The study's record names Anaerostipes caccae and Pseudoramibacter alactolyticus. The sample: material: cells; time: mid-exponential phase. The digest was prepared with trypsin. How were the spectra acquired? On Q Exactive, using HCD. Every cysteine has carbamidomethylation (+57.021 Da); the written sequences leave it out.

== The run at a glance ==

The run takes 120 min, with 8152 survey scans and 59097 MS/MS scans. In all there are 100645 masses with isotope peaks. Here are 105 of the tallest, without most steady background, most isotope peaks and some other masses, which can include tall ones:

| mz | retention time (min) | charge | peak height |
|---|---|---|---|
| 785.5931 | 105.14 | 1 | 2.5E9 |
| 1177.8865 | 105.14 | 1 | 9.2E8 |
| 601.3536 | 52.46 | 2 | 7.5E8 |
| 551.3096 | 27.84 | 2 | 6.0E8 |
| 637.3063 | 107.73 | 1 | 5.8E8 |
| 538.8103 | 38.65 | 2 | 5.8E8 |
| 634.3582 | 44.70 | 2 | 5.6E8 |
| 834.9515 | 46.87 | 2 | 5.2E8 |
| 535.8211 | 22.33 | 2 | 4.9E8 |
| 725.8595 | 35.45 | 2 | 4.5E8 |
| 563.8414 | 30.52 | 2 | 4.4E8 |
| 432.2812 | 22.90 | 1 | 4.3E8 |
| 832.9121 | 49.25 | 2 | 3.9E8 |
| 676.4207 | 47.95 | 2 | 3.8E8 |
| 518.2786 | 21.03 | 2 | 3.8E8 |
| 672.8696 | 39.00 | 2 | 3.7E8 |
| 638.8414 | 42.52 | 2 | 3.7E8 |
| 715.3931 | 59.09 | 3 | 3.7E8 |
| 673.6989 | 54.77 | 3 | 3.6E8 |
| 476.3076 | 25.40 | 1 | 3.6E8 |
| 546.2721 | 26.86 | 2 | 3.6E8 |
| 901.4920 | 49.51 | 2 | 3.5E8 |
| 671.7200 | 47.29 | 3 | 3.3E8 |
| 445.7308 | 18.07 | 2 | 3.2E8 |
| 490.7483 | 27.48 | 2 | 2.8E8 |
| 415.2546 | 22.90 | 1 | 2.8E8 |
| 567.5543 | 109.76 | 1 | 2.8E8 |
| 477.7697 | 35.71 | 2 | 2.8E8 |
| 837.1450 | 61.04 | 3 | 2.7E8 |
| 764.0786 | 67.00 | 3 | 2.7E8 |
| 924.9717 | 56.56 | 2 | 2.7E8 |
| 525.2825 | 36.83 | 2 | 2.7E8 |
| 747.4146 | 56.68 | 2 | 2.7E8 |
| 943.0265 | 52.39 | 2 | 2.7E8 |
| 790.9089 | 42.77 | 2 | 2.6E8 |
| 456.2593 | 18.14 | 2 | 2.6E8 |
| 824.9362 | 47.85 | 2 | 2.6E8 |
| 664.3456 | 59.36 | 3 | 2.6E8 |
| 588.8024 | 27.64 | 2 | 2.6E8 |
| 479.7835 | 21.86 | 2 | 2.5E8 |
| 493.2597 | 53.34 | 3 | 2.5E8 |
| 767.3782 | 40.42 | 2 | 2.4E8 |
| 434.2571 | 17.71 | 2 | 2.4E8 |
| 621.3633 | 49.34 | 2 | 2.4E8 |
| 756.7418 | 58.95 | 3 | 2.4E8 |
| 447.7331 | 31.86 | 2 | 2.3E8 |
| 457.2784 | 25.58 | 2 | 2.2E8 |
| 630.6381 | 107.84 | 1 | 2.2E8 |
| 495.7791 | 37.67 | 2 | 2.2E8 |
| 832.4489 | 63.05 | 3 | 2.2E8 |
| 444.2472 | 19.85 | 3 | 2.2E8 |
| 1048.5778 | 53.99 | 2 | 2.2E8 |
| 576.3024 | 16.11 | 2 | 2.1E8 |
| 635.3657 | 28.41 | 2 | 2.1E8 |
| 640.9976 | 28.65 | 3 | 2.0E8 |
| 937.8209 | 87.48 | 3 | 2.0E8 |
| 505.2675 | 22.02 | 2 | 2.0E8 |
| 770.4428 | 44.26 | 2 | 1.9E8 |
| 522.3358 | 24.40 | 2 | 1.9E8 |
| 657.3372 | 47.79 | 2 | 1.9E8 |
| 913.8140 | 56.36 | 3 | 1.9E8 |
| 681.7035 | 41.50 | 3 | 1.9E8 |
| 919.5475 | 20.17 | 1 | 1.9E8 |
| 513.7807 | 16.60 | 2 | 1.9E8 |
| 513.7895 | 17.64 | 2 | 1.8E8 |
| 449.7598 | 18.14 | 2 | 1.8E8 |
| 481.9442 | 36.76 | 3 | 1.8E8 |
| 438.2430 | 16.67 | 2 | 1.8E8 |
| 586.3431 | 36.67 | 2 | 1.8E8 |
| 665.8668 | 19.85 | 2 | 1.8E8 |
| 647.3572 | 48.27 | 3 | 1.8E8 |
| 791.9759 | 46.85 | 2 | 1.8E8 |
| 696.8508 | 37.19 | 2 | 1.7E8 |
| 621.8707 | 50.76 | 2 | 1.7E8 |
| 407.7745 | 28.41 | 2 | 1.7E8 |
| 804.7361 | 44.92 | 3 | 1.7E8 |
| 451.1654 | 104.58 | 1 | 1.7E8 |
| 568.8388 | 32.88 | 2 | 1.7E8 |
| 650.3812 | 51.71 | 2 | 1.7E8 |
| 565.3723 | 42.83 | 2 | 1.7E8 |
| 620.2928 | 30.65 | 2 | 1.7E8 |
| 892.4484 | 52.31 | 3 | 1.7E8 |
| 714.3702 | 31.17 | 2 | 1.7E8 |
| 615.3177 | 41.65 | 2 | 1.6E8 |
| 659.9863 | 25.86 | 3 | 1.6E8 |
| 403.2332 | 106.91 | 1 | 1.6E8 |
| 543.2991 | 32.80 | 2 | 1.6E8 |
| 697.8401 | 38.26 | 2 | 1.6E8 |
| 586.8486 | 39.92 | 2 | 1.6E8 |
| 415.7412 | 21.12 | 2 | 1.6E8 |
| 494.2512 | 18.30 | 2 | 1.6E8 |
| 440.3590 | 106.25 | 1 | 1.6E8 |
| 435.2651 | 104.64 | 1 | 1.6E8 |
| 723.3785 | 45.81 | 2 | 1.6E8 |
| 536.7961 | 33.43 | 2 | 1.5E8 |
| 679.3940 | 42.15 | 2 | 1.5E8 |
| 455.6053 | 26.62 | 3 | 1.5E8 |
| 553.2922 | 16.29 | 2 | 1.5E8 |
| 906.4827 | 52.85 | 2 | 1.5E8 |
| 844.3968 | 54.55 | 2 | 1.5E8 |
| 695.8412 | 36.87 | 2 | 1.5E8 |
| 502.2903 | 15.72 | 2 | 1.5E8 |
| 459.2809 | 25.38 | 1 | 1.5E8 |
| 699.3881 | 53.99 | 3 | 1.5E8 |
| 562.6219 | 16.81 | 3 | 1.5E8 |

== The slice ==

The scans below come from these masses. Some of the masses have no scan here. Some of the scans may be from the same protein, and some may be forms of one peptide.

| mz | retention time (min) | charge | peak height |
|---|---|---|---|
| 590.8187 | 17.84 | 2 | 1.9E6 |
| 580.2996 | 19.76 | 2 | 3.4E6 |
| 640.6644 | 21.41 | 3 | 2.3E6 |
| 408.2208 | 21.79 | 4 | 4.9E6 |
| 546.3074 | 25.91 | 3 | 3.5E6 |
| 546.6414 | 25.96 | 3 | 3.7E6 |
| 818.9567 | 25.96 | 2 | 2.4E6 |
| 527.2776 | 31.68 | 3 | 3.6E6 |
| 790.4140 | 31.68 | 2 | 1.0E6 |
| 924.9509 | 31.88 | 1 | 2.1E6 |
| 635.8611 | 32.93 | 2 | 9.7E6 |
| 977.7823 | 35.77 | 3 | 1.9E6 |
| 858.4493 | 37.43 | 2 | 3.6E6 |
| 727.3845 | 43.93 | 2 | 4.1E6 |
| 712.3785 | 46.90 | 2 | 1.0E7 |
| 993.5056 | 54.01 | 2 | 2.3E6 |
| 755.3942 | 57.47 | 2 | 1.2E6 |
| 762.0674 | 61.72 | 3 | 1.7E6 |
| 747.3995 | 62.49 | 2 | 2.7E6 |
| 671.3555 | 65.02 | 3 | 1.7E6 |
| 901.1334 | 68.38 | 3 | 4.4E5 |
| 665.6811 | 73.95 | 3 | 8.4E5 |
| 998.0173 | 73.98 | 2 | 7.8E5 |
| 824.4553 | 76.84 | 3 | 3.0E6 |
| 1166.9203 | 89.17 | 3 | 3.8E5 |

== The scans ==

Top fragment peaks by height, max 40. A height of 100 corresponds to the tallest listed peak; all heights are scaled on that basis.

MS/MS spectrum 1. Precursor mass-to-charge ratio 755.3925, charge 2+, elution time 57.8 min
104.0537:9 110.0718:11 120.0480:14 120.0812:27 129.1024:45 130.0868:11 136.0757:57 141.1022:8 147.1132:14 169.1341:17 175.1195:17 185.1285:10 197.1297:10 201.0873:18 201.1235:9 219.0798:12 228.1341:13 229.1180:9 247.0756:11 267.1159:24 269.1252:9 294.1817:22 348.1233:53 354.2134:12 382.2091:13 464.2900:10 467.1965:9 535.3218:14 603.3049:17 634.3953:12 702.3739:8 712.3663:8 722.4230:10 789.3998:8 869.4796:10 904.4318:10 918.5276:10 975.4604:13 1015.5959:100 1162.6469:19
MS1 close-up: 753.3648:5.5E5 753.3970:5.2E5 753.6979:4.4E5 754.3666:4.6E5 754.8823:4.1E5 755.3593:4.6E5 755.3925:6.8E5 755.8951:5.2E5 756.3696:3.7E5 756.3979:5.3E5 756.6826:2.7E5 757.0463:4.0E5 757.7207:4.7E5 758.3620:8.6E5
Assigned peaks: 147.1132 = y1; 294.1817 = y2; 464.2900 = y4; 535.3218 = y5; 634.3953 = y6; 1015.5959 = y10; 201.0873 = b2; 348.1233 = b3; 975.4604 = b9; 129.1024 = y1-H2O; 130.0868 = y1-NH3; 228.1341 = internal-NI; 269.1252 = internal-PGN; 382.2091 = internal-PGNI; 104.0537 = imm(M); 120.0812 = imm(F)
Best candidate: AEM[Oxidation]FPGNIVAGIFK [almost certain, 99%]

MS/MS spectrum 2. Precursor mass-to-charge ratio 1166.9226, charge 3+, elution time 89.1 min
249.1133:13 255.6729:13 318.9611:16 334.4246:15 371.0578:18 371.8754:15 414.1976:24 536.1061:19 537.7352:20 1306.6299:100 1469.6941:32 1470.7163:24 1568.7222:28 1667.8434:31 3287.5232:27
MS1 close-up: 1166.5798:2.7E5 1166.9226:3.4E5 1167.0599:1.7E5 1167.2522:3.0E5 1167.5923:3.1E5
Assigned peaks: 1306.6299 = y12; 1469.6941 = y13; 1667.8434 = y15; 414.1976 = b5
Best candidate: GAVDAISEADM[Oxidation]LIIGGTSLVVYPAAGMIDYFHGK with an M+1 precursor [about even, 60%]

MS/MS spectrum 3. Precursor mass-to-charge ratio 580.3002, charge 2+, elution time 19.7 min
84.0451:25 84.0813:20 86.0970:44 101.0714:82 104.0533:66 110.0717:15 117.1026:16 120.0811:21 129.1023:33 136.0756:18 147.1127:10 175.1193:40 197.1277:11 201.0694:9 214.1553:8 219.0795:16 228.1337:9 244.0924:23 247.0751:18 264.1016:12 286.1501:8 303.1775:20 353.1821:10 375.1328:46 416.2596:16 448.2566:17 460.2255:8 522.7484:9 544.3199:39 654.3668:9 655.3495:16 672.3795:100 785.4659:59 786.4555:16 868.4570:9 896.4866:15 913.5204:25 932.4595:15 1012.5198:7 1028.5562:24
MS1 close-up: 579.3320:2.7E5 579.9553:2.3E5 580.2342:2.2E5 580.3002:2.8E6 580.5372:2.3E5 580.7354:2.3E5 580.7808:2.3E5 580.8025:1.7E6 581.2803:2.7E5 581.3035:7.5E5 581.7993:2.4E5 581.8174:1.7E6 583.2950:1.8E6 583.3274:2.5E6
Assigned peaks: 175.1193 = y1; 303.1775 = y2; 416.2596 = y3; 544.3199 = y4; 672.3795 = y5; 785.4659 = y6; 913.5204 = y7; 1028.5562 = y8; 247.0751 = b2; 375.1328 = b3; 286.1501 = y2-NH3; 655.3495 = y5-NH3; 896.4866 = y7-NH3; 219.0795 = a2; 244.0924 = internal-DQ; 84.0451 = imm(Q-NH3); 86.0970 = imm(L/I); 101.0714 = imm(Q); 104.0533 = imm(M)
Best candidate: MDQIQQLQR [almost certain, 99%]

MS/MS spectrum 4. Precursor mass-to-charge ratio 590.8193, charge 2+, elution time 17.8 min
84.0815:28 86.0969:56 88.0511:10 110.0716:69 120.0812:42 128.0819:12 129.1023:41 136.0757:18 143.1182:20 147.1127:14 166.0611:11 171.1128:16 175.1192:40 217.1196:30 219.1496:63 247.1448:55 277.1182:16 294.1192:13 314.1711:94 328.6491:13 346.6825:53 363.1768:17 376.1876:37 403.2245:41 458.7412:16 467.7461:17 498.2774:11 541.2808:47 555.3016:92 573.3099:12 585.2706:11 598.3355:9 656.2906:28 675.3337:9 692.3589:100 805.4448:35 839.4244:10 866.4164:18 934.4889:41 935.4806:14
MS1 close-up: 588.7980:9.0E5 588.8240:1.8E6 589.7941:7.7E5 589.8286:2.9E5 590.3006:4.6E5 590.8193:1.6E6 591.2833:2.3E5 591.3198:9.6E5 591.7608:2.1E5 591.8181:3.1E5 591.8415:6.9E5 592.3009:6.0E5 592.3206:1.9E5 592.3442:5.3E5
Assigned peaks: 175.1192 = y1; 498.2774 = y4; 555.3016 = y5; 692.3589 = y6; 346.6825 = y6(2+); 805.4448 = y7; 403.2245 = y7(2+); 934.4889 = y8; 467.7461 = y8(2+); 541.2808 = y9(2+); 247.1448 = b2; 376.1876 = b3; 675.3337 = y6-NH3; 458.7412 = y8-H2O(2+); 219.1496 = a2; 277.1182 = internal-FE; 86.0969 = imm(L/I); 110.0716 = imm(H); 120.0812 = imm(F)
Best candidate: VFELHGSVHR [almost certain, 99%]

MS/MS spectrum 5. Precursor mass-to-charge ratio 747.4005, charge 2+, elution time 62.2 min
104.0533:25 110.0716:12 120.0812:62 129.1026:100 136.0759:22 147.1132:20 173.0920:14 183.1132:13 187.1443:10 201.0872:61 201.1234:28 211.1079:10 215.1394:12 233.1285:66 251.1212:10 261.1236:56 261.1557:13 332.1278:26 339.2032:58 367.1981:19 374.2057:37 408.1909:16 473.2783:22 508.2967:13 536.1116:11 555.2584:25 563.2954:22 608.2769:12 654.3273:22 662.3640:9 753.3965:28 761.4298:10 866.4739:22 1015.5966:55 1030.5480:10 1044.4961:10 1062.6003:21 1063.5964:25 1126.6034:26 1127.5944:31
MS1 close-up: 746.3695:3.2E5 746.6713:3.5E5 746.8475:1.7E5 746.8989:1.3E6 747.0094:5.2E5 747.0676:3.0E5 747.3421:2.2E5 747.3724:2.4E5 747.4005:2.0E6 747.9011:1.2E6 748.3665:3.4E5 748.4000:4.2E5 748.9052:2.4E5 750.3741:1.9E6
Relative to scan 1, this peptide measures about 15.98 Da lighter. Recurring here: that scan's b2, y1 and y10.
Assigned peaks: 147.1132 = y1; 1015.5966 = y10; 508.2967 = y10(2+); 201.0872 = b2; 332.1278 = b3; 129.1026 = y1-H2O; 173.0920 = a2; 104.0533 = imm(M); 120.0812 = imm(F)
Best candidate: AEMFPGNIVAGIFK [highly likely, 90%]

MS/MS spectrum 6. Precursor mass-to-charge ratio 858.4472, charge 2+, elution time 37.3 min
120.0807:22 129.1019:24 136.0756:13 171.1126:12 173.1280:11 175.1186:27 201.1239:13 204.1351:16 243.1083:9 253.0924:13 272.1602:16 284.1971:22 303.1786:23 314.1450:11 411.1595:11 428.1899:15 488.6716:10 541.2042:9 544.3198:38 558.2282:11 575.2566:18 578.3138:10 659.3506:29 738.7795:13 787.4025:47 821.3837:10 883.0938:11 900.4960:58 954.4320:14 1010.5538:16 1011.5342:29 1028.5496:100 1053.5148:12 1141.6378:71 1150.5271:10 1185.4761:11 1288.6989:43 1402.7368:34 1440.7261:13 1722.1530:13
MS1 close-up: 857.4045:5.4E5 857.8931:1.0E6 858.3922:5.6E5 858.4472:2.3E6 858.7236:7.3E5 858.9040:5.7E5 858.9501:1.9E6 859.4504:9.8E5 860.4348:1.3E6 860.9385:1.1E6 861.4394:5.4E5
Assigned peaks: 175.1186 = y1; 303.1786 = y2; 544.3198 = y4; 659.3506 = y5; 787.4025 = y6; 900.4960 = y7; 1028.5496 = y8; 1141.6378 = y9; 1288.6989 = y10; 1402.7368 = y11; 314.1450 = b3; 428.1899 = b4; 575.2566 = b5; 1010.5538 = y8-H2O; 1011.5342 = y8-NH3; 411.1595 = b4-NH3; 558.2282 = b5-NH3; 243.1083 = internal-NQ; 120.0807 = imm(F)
Best candidate: ANQNFIQLQDQLQR [almost certain, 99%]

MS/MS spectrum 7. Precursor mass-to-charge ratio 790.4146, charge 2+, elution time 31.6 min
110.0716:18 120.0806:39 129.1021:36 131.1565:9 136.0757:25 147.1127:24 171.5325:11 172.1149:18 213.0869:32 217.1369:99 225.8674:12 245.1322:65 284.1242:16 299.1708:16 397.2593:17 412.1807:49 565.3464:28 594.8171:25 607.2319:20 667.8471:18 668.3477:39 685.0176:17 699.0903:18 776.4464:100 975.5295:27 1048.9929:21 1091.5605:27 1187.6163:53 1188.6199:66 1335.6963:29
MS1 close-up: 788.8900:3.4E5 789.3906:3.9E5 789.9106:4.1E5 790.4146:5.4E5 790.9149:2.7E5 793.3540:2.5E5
Assigned peaks: 147.1127 = y1; 397.2593 = y3; 565.3464 = y5; 776.4464 = y7; 975.5295 = y9; 1187.6163 = y11; 667.8471 = y12(2+); 245.1322 = b2; 129.1021 = y1-H2O; 217.1369 = a2; 213.0869 = internal-PD; 284.1242 = internal-PDA; 412.1807 = internal-PDAQ; 110.0716 = imm(H); 120.0806 = imm(F); 668.3477 = y12(2+) M+1; 1188.6199 = y11 M+1
Best candidate: MIFPDAQPNPAHLK with an M+1 precursor [almost certain, 99%]

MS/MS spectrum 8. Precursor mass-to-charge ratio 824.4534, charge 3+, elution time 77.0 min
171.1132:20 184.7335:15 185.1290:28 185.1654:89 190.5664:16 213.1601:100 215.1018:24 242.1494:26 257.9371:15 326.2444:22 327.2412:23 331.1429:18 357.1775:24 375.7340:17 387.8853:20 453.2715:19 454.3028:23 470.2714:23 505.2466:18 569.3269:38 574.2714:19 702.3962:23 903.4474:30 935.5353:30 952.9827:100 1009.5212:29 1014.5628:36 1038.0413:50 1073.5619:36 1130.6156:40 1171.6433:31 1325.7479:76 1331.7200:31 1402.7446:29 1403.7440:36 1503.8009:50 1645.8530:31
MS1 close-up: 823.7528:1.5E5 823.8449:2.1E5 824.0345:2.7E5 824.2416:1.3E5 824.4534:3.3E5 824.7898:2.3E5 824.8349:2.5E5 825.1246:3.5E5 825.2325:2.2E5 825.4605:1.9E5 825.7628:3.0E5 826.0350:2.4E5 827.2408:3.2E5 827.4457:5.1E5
Assigned peaks: 702.3962 = y6; 1331.7200 = y12; 1402.7446 = y13; 1503.8009 = y14; 1645.8530 = y16; 952.9827 = y19(2+); 1009.5212 = y20(2+); 1038.0413 = y21(2+); 1073.5619 = y22(2+); 213.1601 = b2; 326.2444 = b3; 454.3028 = b5; 185.1654 = a2; 171.1132 = internal-GI; 185.1290 = internal-LA; 242.1494 = internal-LAG; 331.1429 = internal-GAMA; 1403.7440 = y13 M+1
Best candidate: VLLAGIGAMAATADSAKDIVEDLVK [highly likely, 90%]

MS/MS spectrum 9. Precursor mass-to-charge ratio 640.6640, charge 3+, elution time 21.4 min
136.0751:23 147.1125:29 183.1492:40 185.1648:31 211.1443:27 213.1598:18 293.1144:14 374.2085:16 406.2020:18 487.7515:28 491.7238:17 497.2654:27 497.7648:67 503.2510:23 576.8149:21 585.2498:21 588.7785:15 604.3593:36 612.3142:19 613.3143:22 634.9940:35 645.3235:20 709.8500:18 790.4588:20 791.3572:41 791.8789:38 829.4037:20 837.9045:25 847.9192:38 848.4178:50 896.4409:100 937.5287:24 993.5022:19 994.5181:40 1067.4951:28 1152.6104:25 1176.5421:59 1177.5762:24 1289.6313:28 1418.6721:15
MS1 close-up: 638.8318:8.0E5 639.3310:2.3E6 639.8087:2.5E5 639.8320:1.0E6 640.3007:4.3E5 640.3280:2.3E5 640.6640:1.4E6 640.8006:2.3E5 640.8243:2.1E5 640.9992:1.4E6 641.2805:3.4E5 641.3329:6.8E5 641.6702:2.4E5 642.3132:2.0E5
Assigned peaks: 147.1125 = y1; 487.7515 = y8(2+); 1176.5421 = y10; 588.7785 = y10(2+); 1289.6313 = y11; 645.3235 = y11(2+); 1418.6721 = y12; 709.8500 = y12(2+); 847.9192 = y14(2+); 896.4409 = y15(2+); 837.9045 = b14(2+); 829.4037 = b14-NH3(2+); 634.9940 = prec-NH3(3+); 374.2085 = internal-PLY; 503.2510 = internal-PLYE; 136.0751 = imm(Y); 848.4178 = y14(2+) M+1
Best candidate: KPLYEISDEAERENVK [almost certain, 99%]

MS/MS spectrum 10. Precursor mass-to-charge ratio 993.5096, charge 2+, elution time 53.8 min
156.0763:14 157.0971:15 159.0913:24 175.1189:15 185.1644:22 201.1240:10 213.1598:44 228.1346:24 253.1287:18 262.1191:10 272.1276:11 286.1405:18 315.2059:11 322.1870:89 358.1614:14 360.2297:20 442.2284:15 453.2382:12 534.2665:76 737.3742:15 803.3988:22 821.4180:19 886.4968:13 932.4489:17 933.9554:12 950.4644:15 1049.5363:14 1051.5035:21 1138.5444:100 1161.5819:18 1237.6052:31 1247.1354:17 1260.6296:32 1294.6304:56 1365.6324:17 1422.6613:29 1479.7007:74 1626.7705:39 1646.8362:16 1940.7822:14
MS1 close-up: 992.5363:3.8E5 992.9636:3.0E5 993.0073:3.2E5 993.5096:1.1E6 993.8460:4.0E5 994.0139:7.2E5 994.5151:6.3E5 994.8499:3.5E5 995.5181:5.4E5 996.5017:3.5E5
Assigned peaks: 175.1189 = y1; 322.1870 = y2; 534.2665 = y4; 821.4180 = y7; 950.4644 = y8; 1051.5035 = y9; 1138.5444 = y10; 1237.6052 = y11; 1294.6304 = y12; 1422.6613 = y14; 1479.7007 = y15; 1626.7705 = y16; 213.1598 = b2; 360.2297 = b3; 803.3988 = y7-H2O; 932.4489 = y8-H2O; 185.1644 = a2; 157.0971 = internal-GV; 201.1240 = internal-SI; 228.1346 = internal-AGV; 262.1191 = internal-FGG
Best candidate: IVFFGGAGVSTESSIPDFR [almost certain, 99%]

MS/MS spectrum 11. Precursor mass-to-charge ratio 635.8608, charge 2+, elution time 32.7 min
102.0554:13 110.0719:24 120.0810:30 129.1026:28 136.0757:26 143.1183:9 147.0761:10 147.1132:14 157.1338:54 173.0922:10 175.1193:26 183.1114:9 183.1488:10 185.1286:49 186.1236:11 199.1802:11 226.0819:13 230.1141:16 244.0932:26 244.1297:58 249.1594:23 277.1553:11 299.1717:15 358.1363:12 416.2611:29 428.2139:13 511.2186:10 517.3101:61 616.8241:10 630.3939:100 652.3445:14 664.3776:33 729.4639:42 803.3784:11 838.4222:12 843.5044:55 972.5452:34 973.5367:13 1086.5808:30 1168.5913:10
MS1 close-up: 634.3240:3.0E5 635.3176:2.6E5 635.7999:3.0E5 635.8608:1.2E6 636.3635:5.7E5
Assigned peaks: 175.1193 = y1; 416.2611 = y4; 517.3101 = y5; 630.3939 = y6; 729.4639 = y7; 843.5044 = y8; 972.5452 = y9; 1086.5808 = y10; 185.1286 = b2; 299.1717 = b3; 428.2139 = b4; 157.1338 = a2; 226.0819 = internal-NE-H2O; 230.1141 = internal-TGA; 244.0932 = internal-NE; 358.1363 = internal-NEN; 102.0554 = imm(E)
Best candidate: LANENVLTGALR [almost certain, 99%]

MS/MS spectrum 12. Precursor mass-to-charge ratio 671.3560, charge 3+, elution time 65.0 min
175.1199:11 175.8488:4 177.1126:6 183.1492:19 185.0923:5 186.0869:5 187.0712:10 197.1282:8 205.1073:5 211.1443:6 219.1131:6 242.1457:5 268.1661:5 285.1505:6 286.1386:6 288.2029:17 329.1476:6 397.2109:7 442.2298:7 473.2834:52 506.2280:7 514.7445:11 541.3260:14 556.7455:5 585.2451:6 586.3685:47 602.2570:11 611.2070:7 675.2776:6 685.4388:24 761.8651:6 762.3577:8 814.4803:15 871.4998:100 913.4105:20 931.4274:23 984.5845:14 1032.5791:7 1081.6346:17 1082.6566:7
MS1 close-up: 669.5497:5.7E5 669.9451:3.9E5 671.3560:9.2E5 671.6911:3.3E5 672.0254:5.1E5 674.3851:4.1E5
Assigned peaks: 175.1199 = y1; 288.2029 = y2; 473.2834 = y4; 586.3685 = y5; 685.4388 = y6; 814.4803 = y7; 871.4998 = y8; 984.5845 = y9; 1081.6346 = y10; 541.3260 = y10(2+); 329.1476 = b3; 442.2298 = b4; 602.2570 = b5; 931.4274 = b8; 585.2451 = b5-NH3; 913.4105 = b8-H2O; 183.1492 = internal-PI-CO; 186.0869 = internal-GQ; 187.0712 = internal-GE; 211.1443 = internal-PI; 268.1661 = internal-PIG; 286.1386 = internal-GEV; 397.2109 = internal-PIGE
Best candidate: QAELCITDPIGEVLGQIR [almost certain, 99%]

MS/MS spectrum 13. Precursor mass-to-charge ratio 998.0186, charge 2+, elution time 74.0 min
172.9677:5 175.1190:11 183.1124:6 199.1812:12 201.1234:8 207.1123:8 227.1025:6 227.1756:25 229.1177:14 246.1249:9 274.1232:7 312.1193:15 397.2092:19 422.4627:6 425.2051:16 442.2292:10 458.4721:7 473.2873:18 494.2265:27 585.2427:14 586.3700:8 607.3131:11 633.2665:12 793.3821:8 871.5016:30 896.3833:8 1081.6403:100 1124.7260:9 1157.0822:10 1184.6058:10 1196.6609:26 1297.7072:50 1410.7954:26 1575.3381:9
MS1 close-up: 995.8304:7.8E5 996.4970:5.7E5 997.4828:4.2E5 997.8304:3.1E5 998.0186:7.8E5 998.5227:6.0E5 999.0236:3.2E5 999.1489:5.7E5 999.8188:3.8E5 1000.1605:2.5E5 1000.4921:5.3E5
Relative to scan 12, the neutral mass is about 17.02 Da lighter. Recurring here: scan 12's y1, y4, y5, y8 and y10. Shifted by that mass: scan 12's b3 to 312.1193, b4 to 425.2051, b5 to 585.2427.
Assigned peaks: 175.1190 = y1; 473.2873 = y4; 586.3700 = y5; 871.5016 = y8; 1081.6403 = y10; 1196.6609 = y11; 1297.7072 = y12; 1410.7954 = y13; 312.1193 = b3; 425.2051 = b4; 585.2427 = b5; 896.3833 = b8-H2O; 397.2092 = a4; 201.1234 = internal-EV-CO; 229.1177 = internal-EV; 274.1232 = internal-LC
Best candidate: [Gln->pyro-Glu]-QAELCITDPIGEVLGQIR [almost certain, 99%]

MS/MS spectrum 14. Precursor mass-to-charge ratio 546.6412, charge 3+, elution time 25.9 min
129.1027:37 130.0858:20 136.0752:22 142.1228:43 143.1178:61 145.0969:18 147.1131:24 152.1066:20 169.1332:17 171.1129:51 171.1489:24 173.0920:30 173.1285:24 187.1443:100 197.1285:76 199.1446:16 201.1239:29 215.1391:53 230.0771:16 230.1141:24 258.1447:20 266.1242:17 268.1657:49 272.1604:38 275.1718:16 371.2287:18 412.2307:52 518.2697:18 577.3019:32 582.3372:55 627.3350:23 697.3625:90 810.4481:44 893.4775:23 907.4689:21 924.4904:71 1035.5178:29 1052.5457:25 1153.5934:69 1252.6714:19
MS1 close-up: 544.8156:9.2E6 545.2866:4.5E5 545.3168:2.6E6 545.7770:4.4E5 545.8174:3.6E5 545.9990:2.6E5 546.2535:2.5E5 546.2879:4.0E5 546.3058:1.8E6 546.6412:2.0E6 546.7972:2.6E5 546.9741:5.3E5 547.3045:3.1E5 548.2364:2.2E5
Assigned peaks: 147.1131 = y1; 275.1718 = y2; 412.2307 = y3; 582.3372 = y5; 697.3625 = y6; 810.4481 = y7; 924.4904 = y8; 1052.5457 = y9; 1153.5934 = y10; 577.3019 = y10(2+); 1252.6714 = y11; 215.1391 = b2; 129.1027 = y1-H2O; 130.0858 = y1-NH3; 258.1447 = y2-NH3; 907.4689 = y8-NH3; 1035.5178 = y9-NH3; 518.2697 = y9-NH3(2+); 197.1285 = b2-H2O; 268.1657 = b3-H2O; 187.1443 = a2; 143.1178 = internal-AV-CO; 145.0969 = internal-TA-CO; 171.1129 = internal-AV; 171.1489 = internal-VV-CO; 173.0920 = internal-TA; 173.1285 = internal-VT-CO; 199.1446 = internal-VV; 201.1239 = internal-VT; 230.1141 = internal-TQ; 266.1242 = internal-HQ; 272.1604 = internal-TAV; 371.2287 = internal-TAVV
Best candidate: LTAVVTQNIDGLHQK with an M+1 precursor [almost certain, 99%]

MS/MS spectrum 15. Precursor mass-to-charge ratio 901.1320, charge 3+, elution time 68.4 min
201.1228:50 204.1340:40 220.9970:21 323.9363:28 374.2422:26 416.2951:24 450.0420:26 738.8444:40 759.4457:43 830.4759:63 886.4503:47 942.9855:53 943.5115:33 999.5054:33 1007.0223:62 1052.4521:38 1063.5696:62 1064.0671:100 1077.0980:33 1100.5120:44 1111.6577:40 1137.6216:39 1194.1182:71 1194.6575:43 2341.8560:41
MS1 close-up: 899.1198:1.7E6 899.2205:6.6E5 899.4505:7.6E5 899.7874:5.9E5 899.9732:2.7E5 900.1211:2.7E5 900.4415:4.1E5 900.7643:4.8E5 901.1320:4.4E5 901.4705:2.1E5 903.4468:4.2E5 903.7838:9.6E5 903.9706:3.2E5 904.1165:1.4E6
Assigned peaks: 886.4503 = y15(2+); 942.9855 = y16(2+); 1007.0223 = y17(2+); 1063.5696 = y18(2+); 1194.1182 = y20(2+); 1064.0671 = y18(2+) M+1
Best candidate: ANQNFIQLQDQLQRIEEEIAGSR with an M+1 precursor [about even, 60%]

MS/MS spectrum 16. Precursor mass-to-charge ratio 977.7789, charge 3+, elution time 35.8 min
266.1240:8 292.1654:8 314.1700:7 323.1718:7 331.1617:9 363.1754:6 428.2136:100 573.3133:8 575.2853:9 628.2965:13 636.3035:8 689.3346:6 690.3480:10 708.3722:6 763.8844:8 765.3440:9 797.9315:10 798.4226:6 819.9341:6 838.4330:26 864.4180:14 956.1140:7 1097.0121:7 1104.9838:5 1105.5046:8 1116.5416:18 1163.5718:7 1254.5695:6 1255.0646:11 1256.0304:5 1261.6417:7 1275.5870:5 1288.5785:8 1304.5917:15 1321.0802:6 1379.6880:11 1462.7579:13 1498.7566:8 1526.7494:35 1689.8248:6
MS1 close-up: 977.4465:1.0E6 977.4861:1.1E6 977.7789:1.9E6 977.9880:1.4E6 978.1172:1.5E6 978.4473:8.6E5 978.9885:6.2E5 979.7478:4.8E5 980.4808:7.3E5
Assigned peaks: no assignments
Best candidate: none found

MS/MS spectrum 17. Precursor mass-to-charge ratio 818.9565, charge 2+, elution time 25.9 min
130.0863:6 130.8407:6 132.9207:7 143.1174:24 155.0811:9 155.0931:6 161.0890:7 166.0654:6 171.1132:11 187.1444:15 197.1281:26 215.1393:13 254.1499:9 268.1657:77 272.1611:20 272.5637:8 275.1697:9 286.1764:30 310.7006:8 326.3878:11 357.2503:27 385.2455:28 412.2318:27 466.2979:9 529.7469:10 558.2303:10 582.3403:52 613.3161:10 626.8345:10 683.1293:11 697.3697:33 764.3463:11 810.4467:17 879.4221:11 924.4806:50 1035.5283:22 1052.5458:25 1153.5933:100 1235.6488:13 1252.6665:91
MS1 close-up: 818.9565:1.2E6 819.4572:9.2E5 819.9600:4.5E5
Assigned peaks: 275.1697 = y2; 412.2318 = y3; 582.3403 = y5; 697.3697 = y6; 810.4467 = y7; 924.4806 = y8; 1052.5458 = y9; 1153.5933 = y10; 1252.6665 = y11; 626.8345 = y11(2+); 215.1393 = b2; 286.1764 = b3; 385.2455 = b4; 130.0863 = y1-NH3; 1035.5283 = y9-NH3; 1235.6488 = y11-NH3; 197.1281 = b2-H2O; 268.1657 = b3-H2O; 466.2979 = b5-H2O; 187.1444 = a2; 357.2503 = a4; 143.1174 = internal-AV-CO; 171.1132 = internal-AV; 254.1499 = internal-TAV-H2O; 272.1611 = internal-TAV
Best candidate: LTAVVTQNIDGLHQK [almost certain, 99%]

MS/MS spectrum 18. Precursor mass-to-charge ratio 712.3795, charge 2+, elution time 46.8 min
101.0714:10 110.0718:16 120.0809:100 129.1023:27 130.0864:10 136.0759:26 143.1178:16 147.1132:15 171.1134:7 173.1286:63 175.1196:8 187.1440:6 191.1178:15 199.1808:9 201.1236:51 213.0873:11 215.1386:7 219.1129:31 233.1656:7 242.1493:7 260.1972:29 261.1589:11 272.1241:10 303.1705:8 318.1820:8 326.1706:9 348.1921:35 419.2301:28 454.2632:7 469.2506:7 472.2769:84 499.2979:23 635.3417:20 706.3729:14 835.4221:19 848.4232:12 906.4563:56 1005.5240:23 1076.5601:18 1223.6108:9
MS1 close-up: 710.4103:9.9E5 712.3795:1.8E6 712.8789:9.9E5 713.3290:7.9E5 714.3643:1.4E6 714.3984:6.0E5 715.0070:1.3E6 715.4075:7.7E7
Assigned peaks: 147.1132 = y1; 260.1972 = y2; 472.2769 = y4; 635.3417 = y5; 706.3729 = y6; 835.4221 = y7; 906.4563 = y8; 1005.5240 = y9; 1076.5601 = y10; 201.1236 = b2; 348.1921 = b3; 419.2301 = b4; 129.1023 = y1-H2O; 130.0864 = y1-NH3; 454.2632 = y4-H2O; 173.1286 = a2; 143.1178 = internal-AV-CO; 171.1134 = internal-AV; 191.1178 = internal-FA-CO; 213.0873 = internal-PD; 219.1129 = internal-FA; 233.1656 = internal-LF-CO; 242.1493 = internal-AVA; 261.1589 = internal-LF; 272.1241 = internal-AEA; 318.1820 = internal-FAV; 326.1706 = internal-PDL; 120.0809 = imm(F); 136.0759 = imm(Y)
Best candidate: SLFAVAEAYPDLK [almost certain, 99%]

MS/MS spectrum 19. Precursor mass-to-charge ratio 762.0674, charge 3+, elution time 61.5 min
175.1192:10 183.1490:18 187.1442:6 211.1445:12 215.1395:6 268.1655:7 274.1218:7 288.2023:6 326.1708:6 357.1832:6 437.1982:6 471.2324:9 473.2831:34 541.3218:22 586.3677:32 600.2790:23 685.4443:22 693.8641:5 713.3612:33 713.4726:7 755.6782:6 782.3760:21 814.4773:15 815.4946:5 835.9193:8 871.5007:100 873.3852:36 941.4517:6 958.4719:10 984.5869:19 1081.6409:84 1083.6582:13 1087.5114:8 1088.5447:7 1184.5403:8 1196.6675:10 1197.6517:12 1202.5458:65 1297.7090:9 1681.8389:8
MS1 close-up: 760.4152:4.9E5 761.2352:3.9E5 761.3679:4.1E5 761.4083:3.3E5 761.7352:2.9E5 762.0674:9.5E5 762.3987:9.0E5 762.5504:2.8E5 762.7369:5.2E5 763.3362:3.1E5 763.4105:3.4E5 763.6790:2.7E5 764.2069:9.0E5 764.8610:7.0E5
Assigned peaks: 175.1192 = y1; 288.2023 = y2; 473.2831 = y4; 586.3677 = y5; 685.4443 = y6; 814.4773 = y7; 871.5007 = y8; 984.5869 = y9; 1081.6409 = y10; 541.3218 = y10(2+); 1196.6675 = y11; 1297.7090 = y12; 471.2324 = b4; 600.2790 = b5; 713.3612 = b6; 357.1832 = b6(2+); 873.3852 = b7; 437.1982 = b7(2+); 1087.5114 = b9; 1202.5458 = b10; 1184.5403 = b10-H2O; 183.1490 = internal-PI-CO; 187.1442 = internal-IT-CO; 211.1445 = internal-PI; 215.1395 = internal-IT; 268.1655 = internal-PIG; 274.1218 = internal-LC; 326.1708 = internal-DPI
Best candidate: DRQAELCITDPIGEVLGQIR with an M+1 precursor [almost certain, 99%]

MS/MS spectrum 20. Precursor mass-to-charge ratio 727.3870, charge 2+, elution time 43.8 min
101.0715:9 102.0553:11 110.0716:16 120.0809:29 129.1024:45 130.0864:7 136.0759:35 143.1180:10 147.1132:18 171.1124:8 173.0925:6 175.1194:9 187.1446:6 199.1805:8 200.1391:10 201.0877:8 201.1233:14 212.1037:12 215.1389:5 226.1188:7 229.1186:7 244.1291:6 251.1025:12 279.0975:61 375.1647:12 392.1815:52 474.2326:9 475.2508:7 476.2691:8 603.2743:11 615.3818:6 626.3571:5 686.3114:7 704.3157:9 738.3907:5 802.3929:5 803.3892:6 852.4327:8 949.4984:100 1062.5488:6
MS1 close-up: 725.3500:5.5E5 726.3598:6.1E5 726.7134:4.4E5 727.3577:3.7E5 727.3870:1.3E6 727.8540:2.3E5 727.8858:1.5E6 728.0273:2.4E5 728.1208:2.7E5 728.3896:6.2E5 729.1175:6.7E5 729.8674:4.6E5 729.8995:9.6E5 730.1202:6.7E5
Assigned peaks: 147.1132 = y1; 476.2691 = y4; 738.3907 = y6; 852.4327 = y7; 949.4984 = y8; 475.2508 = y8(2+); 279.0975 = b2; 392.1815 = b3; 129.1024 = y1-H2O; 130.0864 = y1-NH3; 251.1025 = a2; 201.1233 = internal-TV; 212.1037 = internal-PN; 229.1186 = internal-DL; 375.1647 = internal-PNY; 474.2326 = internal-PNYV; 603.2743 = internal-PNYVE; 102.0553 = imm(E); 136.0759 = imm(Y)
Best candidate: YDLIPNYVETVK [almost certain, 99%]

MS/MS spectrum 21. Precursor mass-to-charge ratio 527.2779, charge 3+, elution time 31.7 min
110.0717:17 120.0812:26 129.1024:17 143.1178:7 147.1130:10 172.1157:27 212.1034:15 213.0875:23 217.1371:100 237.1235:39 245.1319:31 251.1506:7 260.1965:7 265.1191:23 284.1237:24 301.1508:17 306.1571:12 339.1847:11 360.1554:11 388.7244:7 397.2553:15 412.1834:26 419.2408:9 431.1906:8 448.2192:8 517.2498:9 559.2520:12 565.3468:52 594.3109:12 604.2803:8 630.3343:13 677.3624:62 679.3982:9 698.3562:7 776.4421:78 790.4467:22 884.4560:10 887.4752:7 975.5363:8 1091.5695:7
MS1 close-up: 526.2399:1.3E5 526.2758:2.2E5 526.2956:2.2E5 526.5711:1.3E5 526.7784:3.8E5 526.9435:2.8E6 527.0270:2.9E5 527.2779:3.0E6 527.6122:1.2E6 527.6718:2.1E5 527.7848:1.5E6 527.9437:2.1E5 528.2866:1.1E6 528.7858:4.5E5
Assigned peaks: 147.1130 = y1; 260.1965 = y2; 397.2553 = y3; 565.3468 = y5; 776.4421 = y7; 388.7244 = y7(2+); 975.5363 = y9; 594.3109 = y11(2+); 245.1319 = b2; 604.2803 = b5; 129.1024 = y1-H2O; 887.4752 = y8-NH3; 217.1371 = a2; 212.1034 = internal-PN; 213.0875 = internal-PD; 251.1506 = internal-HL; 284.1237 = internal-PDA; 306.1571 = internal-PAH; 360.1554 = internal-FPD; 412.1834 = internal-PDAQ; 419.2408 = internal-PAHL; 431.1906 = internal-FPDA; 517.2498 = internal-PNPAH; 630.3343 = internal-PNPAHL; 110.0717 = imm(H); 120.0812 = imm(F)
Best candidate: MIFPDAQPNPAHLK with an M+1 precursor [almost certain, 99%]

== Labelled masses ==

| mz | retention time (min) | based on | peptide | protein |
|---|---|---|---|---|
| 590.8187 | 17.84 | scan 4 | VFELHGSVHR | cobB |
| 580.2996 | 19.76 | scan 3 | MDQIQQLQR | cobB |
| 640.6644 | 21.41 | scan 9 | KPLYEISDEAERENVK | LemA family protein (B0MHM1) |
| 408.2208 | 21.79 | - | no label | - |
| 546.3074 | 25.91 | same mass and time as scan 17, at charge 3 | LTAVVTQNIDGLHQK | cobB |
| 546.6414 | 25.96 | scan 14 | LTAVVTQNIDGLHQK with an M+1 precursor | cobB |
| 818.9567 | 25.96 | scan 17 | LTAVVTQNIDGLHQK | cobB |
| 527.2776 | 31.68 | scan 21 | MIFPDAQPNPAHLK with an M+1 precursor | cobB |
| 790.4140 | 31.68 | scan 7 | MIFPDAQPNPAHLK with an M+1 precursor | cobB |
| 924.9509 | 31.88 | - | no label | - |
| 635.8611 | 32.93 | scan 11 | LANENVLTGALR | LemA family protein (B0MHM1) |
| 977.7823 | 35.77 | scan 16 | no label | - |
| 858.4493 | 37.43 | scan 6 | ANQNFIQLQDQLQR | LemA family protein (B0MHM1) |
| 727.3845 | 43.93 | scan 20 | YDLIPNYVETVK | LemA family protein (B0MHM1) |
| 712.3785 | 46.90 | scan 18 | SLFAVAEAYPDLK | LemA family protein (B0MHM1) |
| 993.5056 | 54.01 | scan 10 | IVFFGGAGVSTESSIPDFR | cobB |
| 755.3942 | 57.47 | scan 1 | AEM[Oxidation]FPGNIVAGIFK | LemA family protein (B0MHM1) |
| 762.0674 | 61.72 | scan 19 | DRQAELCITDPIGEVLGQIR with an M+1 precursor | cobB |
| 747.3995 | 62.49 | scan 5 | AEMFPGNIVAGIFK | LemA family protein (B0MHM1) |
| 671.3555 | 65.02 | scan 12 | QAELCITDPIGEVLGQIR | cobB |
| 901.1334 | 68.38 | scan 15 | ANQNFIQLQDQLQRIEEEIAGSR with an M+1 precursor (uncertain) | LemA family protein (B0MHM1), if the peptide is right |
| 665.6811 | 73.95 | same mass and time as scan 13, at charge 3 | [Gln->pyro-Glu]-QAELCITDPIGEVLGQIR | cobB |
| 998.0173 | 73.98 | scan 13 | [Gln->pyro-Glu]-QAELCITDPIGEVLGQIR | cobB |
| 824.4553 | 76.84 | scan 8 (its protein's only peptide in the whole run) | VLLAGIGAMAATADSAKDIVEDLVK | Poly(Hydroxyalcanoate) granule associated protein (Phasin) (B0MDY0) (rests on one peptide) |
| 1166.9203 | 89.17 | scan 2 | GAVDAISEADM[Oxidation]LIIGGTSLVVYPAAGMIDYFHGK with an M+1 precursor (uncertain) | cobB, if the peptide is right |

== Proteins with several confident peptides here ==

- Scans 1, 5, 6, 9, 11, 18 and 20: 6 peptides of LemA family protein (ANACAC_02983, B0MHM1, Anaerostipes caccae). These scans cover residues 47-58, 88-126, 149-162 and 166-181 of its 184 residues. Scan 15 may belong here too.
- Scans 3, 4, 7, 10, 12, 13, 14, 17, 19 and 21: 7 peptides of NAD-dependent protein deacetylase (cobB, B0MBI7, Anaerostipes caccae). These scans cover residues 1-9, 17-35, 73-86, 96-110, 116-125 and 220-239 of its 242 residues. Scan 2 may belong here too.